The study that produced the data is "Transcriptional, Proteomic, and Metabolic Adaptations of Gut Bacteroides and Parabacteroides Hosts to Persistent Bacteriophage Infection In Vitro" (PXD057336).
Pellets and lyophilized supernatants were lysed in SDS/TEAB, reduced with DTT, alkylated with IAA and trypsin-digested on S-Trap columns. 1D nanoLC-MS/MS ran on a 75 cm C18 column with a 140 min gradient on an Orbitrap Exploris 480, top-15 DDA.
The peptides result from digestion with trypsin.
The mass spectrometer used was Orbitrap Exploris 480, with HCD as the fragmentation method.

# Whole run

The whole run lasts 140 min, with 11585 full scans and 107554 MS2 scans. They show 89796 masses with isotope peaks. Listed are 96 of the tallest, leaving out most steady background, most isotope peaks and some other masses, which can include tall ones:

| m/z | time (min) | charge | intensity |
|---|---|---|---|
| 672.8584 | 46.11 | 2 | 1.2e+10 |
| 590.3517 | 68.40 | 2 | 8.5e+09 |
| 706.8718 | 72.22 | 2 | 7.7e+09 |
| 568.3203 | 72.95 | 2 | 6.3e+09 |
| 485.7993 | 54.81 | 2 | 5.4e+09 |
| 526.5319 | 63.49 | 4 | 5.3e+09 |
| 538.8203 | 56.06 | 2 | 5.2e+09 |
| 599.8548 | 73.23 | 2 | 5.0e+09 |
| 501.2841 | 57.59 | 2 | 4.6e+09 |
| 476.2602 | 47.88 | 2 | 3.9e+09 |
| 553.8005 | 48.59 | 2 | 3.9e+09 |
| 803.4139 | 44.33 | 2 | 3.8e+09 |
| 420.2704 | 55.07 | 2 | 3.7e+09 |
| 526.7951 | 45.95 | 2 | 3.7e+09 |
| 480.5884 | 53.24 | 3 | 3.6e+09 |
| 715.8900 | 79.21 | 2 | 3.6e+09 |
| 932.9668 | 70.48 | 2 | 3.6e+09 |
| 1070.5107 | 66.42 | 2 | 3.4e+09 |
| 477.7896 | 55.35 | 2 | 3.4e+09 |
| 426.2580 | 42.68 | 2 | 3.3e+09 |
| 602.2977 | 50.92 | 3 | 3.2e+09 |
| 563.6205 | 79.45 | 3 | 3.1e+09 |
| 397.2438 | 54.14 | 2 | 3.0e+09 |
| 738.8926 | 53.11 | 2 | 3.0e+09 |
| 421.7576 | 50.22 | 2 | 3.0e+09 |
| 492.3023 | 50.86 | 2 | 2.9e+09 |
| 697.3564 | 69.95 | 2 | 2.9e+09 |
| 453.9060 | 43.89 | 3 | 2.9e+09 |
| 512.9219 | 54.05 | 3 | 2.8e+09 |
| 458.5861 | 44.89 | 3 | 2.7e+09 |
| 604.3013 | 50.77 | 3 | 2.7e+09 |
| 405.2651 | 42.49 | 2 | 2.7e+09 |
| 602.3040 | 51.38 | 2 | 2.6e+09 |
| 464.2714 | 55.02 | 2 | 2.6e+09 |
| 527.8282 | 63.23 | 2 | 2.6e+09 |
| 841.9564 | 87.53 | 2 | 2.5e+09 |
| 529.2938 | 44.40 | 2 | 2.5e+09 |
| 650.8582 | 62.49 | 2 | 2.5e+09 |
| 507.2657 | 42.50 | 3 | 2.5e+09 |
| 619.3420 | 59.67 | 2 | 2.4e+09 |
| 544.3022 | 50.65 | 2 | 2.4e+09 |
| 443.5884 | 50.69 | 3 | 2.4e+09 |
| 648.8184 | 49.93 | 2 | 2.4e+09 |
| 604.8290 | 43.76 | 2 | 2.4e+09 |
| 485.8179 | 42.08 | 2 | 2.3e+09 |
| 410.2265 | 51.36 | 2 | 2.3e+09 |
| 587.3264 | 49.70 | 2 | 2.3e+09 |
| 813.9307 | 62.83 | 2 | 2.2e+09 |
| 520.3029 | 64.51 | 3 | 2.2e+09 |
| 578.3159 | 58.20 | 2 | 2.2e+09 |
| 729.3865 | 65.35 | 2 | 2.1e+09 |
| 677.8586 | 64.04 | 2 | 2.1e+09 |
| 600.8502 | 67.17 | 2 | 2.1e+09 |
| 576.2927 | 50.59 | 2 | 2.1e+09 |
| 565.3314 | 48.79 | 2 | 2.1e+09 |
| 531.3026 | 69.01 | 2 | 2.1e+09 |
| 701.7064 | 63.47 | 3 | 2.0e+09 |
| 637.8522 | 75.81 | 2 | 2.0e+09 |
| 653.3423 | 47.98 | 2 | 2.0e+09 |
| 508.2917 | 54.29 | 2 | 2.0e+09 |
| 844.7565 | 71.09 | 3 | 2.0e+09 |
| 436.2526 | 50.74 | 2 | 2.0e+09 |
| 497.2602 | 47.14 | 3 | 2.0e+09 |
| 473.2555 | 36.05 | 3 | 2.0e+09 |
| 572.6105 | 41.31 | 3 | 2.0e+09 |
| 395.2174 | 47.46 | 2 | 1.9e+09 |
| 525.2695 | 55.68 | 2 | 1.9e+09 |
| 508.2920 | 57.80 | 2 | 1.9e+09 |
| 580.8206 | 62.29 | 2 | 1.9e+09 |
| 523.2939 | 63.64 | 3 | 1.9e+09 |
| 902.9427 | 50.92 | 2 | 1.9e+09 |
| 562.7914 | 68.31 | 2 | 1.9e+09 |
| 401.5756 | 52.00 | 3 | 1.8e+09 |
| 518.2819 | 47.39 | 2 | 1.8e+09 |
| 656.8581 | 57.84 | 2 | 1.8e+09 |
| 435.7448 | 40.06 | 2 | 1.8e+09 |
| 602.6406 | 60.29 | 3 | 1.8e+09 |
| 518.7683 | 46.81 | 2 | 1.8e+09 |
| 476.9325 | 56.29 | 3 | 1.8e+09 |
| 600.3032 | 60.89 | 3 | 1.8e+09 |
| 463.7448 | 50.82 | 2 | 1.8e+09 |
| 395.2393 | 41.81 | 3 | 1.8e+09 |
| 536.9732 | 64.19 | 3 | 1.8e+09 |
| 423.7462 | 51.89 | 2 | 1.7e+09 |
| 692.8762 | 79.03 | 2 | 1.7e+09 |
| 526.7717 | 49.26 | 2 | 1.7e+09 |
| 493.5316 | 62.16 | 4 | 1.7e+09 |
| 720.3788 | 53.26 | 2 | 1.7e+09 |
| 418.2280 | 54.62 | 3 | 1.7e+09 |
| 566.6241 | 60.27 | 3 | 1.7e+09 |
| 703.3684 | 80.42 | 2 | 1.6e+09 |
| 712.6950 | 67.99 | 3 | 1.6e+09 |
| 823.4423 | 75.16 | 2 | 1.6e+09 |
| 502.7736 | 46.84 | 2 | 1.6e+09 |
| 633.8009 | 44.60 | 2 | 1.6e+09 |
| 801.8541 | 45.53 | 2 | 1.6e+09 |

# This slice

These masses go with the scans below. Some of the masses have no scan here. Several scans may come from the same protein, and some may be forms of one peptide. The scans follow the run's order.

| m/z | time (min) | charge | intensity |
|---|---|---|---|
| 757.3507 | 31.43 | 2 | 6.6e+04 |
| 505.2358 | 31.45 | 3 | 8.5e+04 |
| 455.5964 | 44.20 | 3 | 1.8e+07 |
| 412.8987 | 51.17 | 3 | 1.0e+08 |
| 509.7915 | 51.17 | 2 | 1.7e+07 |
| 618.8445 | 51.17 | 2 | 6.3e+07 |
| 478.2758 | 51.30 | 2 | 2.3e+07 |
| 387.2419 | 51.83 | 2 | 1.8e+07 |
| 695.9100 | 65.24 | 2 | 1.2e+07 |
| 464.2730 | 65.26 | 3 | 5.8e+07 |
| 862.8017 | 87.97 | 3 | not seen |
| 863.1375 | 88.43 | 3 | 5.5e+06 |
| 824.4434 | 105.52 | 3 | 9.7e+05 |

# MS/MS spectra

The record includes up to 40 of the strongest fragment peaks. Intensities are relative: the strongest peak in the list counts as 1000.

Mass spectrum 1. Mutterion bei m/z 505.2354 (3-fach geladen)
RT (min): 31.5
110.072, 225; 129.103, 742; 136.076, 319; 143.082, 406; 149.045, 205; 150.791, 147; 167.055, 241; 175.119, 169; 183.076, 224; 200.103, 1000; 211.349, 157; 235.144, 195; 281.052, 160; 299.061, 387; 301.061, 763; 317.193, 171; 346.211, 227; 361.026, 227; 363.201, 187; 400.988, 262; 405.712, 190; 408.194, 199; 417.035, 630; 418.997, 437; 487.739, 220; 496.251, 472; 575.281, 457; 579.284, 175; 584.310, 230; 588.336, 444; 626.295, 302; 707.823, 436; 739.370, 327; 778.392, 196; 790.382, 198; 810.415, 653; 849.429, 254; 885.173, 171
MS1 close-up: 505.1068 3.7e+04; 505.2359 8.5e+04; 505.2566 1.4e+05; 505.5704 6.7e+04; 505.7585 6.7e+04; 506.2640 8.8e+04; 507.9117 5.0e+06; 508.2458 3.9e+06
Top candidate: VYKEGM(ox)SQEEAAR (strong)
Source protein: Lactaldehyde reductase (DWX27_09000, A0AAQ0RT70, Bacteroides intestinalis)
Peak assignments: {"136.076": "imm Y", "175.119": "y1", "235.144": "a2", "317.193": "y3", "575.281": "y5", "626.295": "y11^2+", "707.823": "y12^2+", "790.382": "y7"}

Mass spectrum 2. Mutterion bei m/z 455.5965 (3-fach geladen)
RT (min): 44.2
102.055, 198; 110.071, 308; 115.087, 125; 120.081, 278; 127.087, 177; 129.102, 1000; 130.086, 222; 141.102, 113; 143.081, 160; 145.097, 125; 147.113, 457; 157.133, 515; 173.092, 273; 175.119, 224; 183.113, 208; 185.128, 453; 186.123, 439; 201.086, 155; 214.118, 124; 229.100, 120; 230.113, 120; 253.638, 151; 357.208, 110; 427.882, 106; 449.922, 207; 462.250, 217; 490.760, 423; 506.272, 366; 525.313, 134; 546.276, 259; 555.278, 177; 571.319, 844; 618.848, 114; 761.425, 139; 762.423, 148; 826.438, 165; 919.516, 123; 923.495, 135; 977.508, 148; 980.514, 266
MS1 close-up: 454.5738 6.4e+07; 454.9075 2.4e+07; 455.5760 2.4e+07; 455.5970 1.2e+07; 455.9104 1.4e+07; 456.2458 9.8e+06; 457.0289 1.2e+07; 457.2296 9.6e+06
Top candidate: KAFVSTDKDLIK (strong)
Source protein: Lactaldehyde reductase (DWX27_09000, A0AAQ0RT70, Bacteroides intestinalis)
Peak assignments: {"120.081": "imm F", "129.102": "y1-H2O", "130.086": "y1-NH3", "147.113": "y1", "183.113": "b2-NH3", "357.208": "y6-H2O^2+", "449.922": "precursor-NH3^3+", "618.848": "y11^2+", "919.516": "y8"}
Likely co-fragmented peptide: LAAEGPSDVHLQK, 3+, precursor 455.58. Ions: b2 185.128, y4 525.313, y7 826.438, y8 923.495, y9 980.514

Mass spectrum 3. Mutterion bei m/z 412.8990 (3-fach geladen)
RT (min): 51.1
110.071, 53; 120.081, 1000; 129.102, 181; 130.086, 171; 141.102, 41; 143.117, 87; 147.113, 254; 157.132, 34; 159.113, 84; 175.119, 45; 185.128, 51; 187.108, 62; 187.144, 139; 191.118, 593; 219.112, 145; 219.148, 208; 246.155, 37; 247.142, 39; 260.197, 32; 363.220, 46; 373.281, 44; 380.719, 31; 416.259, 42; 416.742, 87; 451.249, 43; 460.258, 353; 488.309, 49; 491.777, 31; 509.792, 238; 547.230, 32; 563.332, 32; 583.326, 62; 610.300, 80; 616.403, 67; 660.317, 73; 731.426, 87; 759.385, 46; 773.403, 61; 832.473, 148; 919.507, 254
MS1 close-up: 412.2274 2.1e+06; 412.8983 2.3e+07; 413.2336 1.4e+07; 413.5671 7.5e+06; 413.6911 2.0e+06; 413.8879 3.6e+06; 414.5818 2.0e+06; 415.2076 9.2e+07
Top candidate: AFVSTDKDLIK (very strong)
Source protein: Lactaldehyde reductase (DWX27_09000, A0AAQ0RT70, Bacteroides intestinalis)
Peak assignments: {"120.081": "imm F", "129.102": "y1-H2O", "130.086": "y1-NH3", "147.113": "y1", "159.113": "int(VS-CO)", "187.108": "int(VS)", "187.144": "y3^2+", "191.118": "a2", "219.112": "b2", "219.148": "int(FV-CO)", "247.142": "int(FV)", "260.197": "y2", "373.281": "y3", "416.742": "y7^2+", "451.249": "y8-H2O^2+", "460.258": "y8^2+", "488.309": "y4", "509.792": "y9^2+", "583.326": "y10^2+", "616.403": "y5", "731.426": "y6", "832.473": "y7", "919.507": "y8"}

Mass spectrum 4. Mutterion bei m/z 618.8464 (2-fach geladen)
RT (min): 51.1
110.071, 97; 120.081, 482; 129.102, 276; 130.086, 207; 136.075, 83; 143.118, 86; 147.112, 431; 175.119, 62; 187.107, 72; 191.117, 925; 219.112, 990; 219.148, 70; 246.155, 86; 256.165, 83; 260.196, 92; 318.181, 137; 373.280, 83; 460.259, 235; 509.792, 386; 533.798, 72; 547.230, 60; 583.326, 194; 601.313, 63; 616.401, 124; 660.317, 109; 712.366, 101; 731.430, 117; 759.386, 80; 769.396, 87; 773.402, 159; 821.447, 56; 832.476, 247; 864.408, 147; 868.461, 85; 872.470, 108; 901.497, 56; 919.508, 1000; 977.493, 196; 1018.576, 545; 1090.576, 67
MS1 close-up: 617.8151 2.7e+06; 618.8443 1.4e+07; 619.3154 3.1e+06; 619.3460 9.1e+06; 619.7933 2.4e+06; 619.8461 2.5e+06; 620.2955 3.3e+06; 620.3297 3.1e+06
The same neutral mass as scan 3, in a different charge state and at about the same time. The peaks in common include scan 3's y3, y5, y6, y7, y8, y8^2+, y9^2+ and y10^2+.
Top candidate: AFVSTDKDLIK (very strong)
Source protein: Lactaldehyde reductase (DWX27_09000, A0AAQ0RT70, Bacteroides intestinalis)
Peak assignments: {"120.081": "imm F", "129.102": "y1-H2O", "130.086": "y1-NH3", "147.112": "y1", "187.107": "int(VS)", "191.117": "a2", "219.112": "b2", "260.196": "y2", "318.181": "b3", "373.280": "y3", "460.259": "y8^2+", "509.792": "y9^2+", "583.326": "y10^2+", "616.401": "y5", "731.430": "y6", "832.476": "y7", "864.408": "b8", "901.497": "y8-H2O", "919.508": "y8", "977.493": "b9", "1018.576": "y9", "1090.576": "b10"}

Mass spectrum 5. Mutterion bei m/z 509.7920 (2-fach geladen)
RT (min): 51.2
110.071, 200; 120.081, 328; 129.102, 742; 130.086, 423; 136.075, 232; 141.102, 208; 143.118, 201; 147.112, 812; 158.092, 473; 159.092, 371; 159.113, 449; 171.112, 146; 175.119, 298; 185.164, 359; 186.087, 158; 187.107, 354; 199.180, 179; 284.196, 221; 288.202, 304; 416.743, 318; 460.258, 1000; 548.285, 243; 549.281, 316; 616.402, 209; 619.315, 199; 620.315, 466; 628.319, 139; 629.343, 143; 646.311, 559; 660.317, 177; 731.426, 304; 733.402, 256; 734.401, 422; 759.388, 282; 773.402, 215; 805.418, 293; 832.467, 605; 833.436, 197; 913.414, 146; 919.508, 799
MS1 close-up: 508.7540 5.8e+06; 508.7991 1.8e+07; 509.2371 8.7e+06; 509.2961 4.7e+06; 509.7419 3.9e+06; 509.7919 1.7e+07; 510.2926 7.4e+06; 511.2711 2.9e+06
Compared with scan 3, this peptide measures about 218.11 Da lighter. The two peak together, so the shorter may have broken off the longer in the ion source. Recurring here: that scan's y1, y5, y6, y7, y7^2+, y8 and y8^2+.
Top candidate: VSTDKDLIK (very strong)
Source protein: Lactaldehyde reductase (DWX27_09000, A0AAQ0RT70, Bacteroides intestinalis)
Peak assignments: {"129.102": "y1-H2O", "130.086": "y1-NH3", "147.112": "y1", "159.113": "a2", "187.107": "b2", "416.743": "y7^2+", "460.258": "y8^2+", "616.402": "y5", "731.426": "y6", "759.388": "b7", "832.467": "y7", "919.508": "y8"}

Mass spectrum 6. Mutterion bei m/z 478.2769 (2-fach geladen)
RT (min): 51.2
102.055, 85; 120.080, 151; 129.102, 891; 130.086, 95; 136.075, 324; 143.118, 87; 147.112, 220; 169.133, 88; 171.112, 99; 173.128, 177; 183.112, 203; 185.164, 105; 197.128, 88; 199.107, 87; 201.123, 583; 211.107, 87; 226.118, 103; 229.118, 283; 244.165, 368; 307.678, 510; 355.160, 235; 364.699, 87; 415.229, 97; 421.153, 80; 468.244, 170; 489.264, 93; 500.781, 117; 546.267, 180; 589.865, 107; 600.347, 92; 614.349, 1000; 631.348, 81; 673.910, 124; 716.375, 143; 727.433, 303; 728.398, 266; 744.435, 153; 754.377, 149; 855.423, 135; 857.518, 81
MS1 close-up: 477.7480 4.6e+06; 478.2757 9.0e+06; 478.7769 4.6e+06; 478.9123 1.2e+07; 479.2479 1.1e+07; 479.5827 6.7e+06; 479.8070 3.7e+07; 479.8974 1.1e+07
Top candidate: EVLPQEIK (strong)
Source protein: Lactaldehyde reductase (DWX27_09000, A0AAQ0RT70, Bacteroides intestinalis)
Peak assignments: {"102.055": "a1", "129.102": "y1-H2O", "130.086": "y1-NH3", "147.112": "y1", "201.123": "a2", "211.107": "b2-H2O", "229.118": "b2", "307.678": "y5^2+", "355.160": "int(PQE)", "468.244": "int(LPQE)", "614.349": "y5", "727.433": "y6"}

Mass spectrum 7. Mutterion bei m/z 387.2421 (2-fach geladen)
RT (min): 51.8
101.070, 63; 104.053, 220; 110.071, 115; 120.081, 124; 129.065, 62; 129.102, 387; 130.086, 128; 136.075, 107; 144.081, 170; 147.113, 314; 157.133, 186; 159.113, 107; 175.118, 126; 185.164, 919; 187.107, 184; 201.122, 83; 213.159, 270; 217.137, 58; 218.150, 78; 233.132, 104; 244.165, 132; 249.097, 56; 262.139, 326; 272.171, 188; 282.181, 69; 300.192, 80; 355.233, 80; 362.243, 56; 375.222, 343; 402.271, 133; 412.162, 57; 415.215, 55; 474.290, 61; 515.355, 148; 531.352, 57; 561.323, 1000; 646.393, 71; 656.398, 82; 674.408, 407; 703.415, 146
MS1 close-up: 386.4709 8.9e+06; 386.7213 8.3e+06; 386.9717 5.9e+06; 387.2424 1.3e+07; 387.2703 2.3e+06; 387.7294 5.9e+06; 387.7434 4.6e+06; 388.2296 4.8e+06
Top candidate: VLSVLDK (very strong)
Source protein: Lactaldehyde reductase (DWX27_09000, A0AAQ0RT70, Bacteroides intestinalis)
Peak assignments: {"129.102": "y1-H2O", "130.086": "y1-NH3", "147.113": "y1", "159.113": "int(SV-CO)", "185.164": "a2", "187.107": "int(SV)", "201.122": "int(LS)", "213.159": "b2", "262.139": "y2", "282.181": "b3-H2O", "300.192": "b3", "375.222": "y3", "415.215": "int(SVLD)", "474.290": "y4", "561.323": "y5", "656.398": "y6-H2O", "674.408": "y6"}
Likely co-fragmented peptide: AGMIALAK, 2+, precursor 387.73. Ions: b2 129.065, y2 218.150, y4 402.271, y5 515.355, y6 646.393, y7 703.415

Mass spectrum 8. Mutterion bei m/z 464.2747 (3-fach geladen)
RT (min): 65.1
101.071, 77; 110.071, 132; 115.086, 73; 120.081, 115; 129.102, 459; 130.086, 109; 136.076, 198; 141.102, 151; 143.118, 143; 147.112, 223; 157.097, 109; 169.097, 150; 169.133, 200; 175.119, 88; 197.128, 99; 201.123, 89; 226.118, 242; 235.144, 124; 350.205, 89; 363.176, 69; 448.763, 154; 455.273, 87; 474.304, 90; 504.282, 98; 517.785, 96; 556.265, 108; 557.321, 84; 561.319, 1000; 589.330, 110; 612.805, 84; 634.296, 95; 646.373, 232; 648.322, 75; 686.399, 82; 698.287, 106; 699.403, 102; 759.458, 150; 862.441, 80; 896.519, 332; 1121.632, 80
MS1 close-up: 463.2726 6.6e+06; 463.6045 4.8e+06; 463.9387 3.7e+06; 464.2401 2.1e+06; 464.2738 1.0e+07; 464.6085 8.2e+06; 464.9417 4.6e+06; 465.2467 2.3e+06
Top candidate: VGIPQHLSELGIK (very strong)
Source protein: Lactaldehyde reductase (DWX27_09000, A0AAQ0RT70, Bacteroides intestinalis)
Peak assignments: {"101.071": "imm Q", "110.071": "imm H", "129.102": "a2", "130.086": "y1-NH3", "147.112": "y1", "157.097": "b2", "201.123": "int(LS)", "226.118": "int(PQ)", "363.176": "int(PQH)", "448.763": "y8^2+", "504.282": "y9-NH3^2+", "561.319": "y10^2+", "646.373": "y6", "759.458": "y7", "896.519": "y8", "1121.632": "y10"}

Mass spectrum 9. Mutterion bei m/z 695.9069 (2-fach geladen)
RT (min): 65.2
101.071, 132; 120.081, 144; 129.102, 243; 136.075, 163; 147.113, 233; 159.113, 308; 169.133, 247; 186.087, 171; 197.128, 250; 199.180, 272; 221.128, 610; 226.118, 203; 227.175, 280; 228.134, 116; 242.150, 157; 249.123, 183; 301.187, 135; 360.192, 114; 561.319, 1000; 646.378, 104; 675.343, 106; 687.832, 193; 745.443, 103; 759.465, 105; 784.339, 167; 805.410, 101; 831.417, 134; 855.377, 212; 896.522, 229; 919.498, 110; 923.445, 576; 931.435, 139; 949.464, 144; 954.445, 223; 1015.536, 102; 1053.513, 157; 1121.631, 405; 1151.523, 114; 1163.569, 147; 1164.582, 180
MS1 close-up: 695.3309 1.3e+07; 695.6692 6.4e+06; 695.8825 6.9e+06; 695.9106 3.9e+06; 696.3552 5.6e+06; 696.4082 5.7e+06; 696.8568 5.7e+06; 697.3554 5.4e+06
The same neutral mass as scan 8, in a different charge state and at about the same time. Recurring here: scan 8's y1, y6, y7, y8, y10 and y10^2+.
Top candidate: VGIPQHLSELGIK (strong)
Source protein: Lactaldehyde reductase (DWX27_09000, A0AAQ0RT70, Bacteroides intestinalis)
Peak assignments: {"101.071": "imm Q", "129.102": "a2", "147.113": "y1", "561.319": "y10^2+", "646.378": "y6", "745.443": "b7", "759.465": "y7", "896.522": "y8", "1121.631": "y10"}

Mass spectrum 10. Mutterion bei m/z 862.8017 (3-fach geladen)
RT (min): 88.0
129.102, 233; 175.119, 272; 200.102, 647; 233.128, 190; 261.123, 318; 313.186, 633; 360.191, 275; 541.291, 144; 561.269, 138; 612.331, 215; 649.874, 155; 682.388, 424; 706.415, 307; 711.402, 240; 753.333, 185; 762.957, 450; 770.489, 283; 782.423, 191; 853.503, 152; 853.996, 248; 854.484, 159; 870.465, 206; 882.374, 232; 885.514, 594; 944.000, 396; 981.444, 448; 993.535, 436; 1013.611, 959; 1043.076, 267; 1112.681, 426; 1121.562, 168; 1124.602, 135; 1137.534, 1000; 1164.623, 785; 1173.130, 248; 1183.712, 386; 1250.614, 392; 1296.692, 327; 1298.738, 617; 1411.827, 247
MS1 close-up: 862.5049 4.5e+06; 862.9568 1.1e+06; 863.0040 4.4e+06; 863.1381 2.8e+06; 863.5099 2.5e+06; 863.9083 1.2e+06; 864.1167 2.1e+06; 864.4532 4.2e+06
Top candidate: AGIPYVVFSDIKPNPTVSNVNAGVK (strong)
Source protein: Lactaldehyde reductase (DWX27_09000, A0AAQ0RT70, Bacteroides intestinalis)
Peak assignments: {"129.102": "y1-H2O", "360.191": "int(PYV)", "682.388": "b7-H2O", "782.423": "y22^3+", "870.465": "y17^2+", "944.000": "y18^2+", "993.535": "y19^2+", "1043.076": "y20^2+", "1124.602": "y21^2+", "1164.623": "y22-NH3^2+", "1173.130": "y22^2+", "1296.692": "y13"}
Likely co-fragmented peptide: AQLLDAVKDANAIIIR, 2+, precursor 862.50. Ions: y1 175.119, b2 200.102, b3 313.186, b6 612.331, b7 711.402, y7 770.489, y8 885.514, y9 1013.611, y10 1112.681, y11 1183.712, y12 1298.738, y13 1411.827

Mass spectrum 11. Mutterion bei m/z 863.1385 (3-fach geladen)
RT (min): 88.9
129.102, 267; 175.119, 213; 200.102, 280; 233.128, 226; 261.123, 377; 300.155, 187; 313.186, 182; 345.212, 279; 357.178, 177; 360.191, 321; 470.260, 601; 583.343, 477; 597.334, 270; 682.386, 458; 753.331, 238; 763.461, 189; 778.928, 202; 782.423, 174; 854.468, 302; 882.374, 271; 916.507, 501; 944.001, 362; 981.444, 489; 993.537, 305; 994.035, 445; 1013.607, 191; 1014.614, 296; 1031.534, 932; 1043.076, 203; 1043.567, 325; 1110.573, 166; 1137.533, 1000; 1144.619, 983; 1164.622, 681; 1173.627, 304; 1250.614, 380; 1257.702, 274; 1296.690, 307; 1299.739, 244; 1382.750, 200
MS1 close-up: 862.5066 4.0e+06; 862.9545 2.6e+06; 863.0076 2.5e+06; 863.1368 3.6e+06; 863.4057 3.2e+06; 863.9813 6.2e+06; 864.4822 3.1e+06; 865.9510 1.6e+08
Top candidate: AGIPYVVFSDIKPNPTVSNVNAGVK as its M+1 isotope (weak)
Source protein: Lactaldehyde reductase (DWX27_09000, A0AAQ0RT70, Bacteroides intestinalis), if the peptide is right
Peak assignments: {"129.102": "y1-H2O", "360.191": "int(PYV)", "682.386": "b7-H2O", "782.423": "y22^3+", "916.507": "b9-H2O", "944.001": "y18^2+", "993.537": "y19^2+", "994.035": "y19^2+ iso1", "1031.534": "b10-H2O", "1043.076": "y20^2+", "1144.619": "b11-H2O", "1164.622": "y22-NH3^2+", "1296.690": "y13"}

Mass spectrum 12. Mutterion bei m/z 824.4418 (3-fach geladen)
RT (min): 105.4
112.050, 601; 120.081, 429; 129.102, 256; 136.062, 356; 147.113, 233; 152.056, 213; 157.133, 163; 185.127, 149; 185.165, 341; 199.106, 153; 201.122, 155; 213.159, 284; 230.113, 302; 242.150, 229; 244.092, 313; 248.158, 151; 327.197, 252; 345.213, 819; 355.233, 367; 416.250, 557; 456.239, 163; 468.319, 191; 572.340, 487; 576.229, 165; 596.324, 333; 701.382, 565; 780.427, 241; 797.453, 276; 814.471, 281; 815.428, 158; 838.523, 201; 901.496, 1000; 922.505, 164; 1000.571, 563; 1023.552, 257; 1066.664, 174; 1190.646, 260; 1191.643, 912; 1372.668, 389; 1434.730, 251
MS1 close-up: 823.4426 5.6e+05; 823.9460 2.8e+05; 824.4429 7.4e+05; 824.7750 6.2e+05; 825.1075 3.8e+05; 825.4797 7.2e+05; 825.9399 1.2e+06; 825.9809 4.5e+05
Top candidate: AIGIITNNPEFSDVVSLEGVAPTK (very strong)
Source protein: Lactaldehyde reductase (DWX27_09000, A0AAQ0RT70, Bacteroides intestinalis)
Peak assignments: {"120.081": "imm F", "129.102": "y1-H2O", "147.113": "y1", "157.133": "a2", "185.127": "b2", "199.106": "int(PT)", "201.122": "int(SL)", "242.150": "b3", "248.158": "y2", "327.197": "y3-H2O", "345.213": "y3", "355.233": "b4", "416.250": "y4", "468.319": "b5", "572.340": "y6", "576.229": "int(PEFSD)", "701.382": "y7", "780.427": "b8-NH3", "797.453": "b8", "814.471": "y8", "901.496": "y9", "1000.571": "y10", "1023.552": "b10", "1191.643": "y23-H2O^2+", "1372.668": "b13"}

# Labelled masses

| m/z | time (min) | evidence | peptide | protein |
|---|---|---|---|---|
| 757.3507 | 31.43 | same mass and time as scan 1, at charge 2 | VYKEGM(ox)SQEEAAR | Lactaldehyde reductase (A0AAQ0RT70) |
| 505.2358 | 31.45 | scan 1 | VYKEGM(ox)SQEEAAR | Lactaldehyde reductase (A0AAQ0RT70) |
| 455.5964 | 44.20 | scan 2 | KAFVSTDKDLIK | Lactaldehyde reductase (A0AAQ0RT70) |
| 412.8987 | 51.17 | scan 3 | AFVSTDKDLIK | Lactaldehyde reductase (A0AAQ0RT70) |
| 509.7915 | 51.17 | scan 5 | VSTDKDLIK | Lactaldehyde reductase (A0AAQ0RT70) |
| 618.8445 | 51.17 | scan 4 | AFVSTDKDLIK | Lactaldehyde reductase (A0AAQ0RT70) |
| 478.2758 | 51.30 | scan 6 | EVLPQEIK | Lactaldehyde reductase (A0AAQ0RT70) |
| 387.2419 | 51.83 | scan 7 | VLSVLDK | Lactaldehyde reductase (A0AAQ0RT70) |
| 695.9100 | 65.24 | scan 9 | VGIPQHLSELGIK | Lactaldehyde reductase (A0AAQ0RT70) |
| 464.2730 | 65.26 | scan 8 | VGIPQHLSELGIK | Lactaldehyde reductase (A0AAQ0RT70) |
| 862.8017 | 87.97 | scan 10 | AGIPYVVFSDIKPNPTVSNVNAGVK | Lactaldehyde reductase (A0AAQ0RT70) |
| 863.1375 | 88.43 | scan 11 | AGIPYVVFSDIKPNPTVSNVNAGVK as its M+1 isotope (uncertain) | Lactaldehyde reductase (A0AAQ0RT70), if the peptide is right |
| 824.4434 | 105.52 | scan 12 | AIGIITNNPEFSDVVSLEGVAPTK | Lactaldehyde reductase (A0AAQ0RT70) |

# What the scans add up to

- Scans 1, 2, 3, 4, 5, 6, 7, 8, 9, 10 and 12: 9 peptides of Lactaldehyde reductase (DWX27_09000, A0AAQ0RT70, Bacteroides intestinalis). These scans cover residues 19-26, 32-43, 50-81, 105-128, 310-322 and 335-347 of its 384 residues. Scan 11 may belong here too.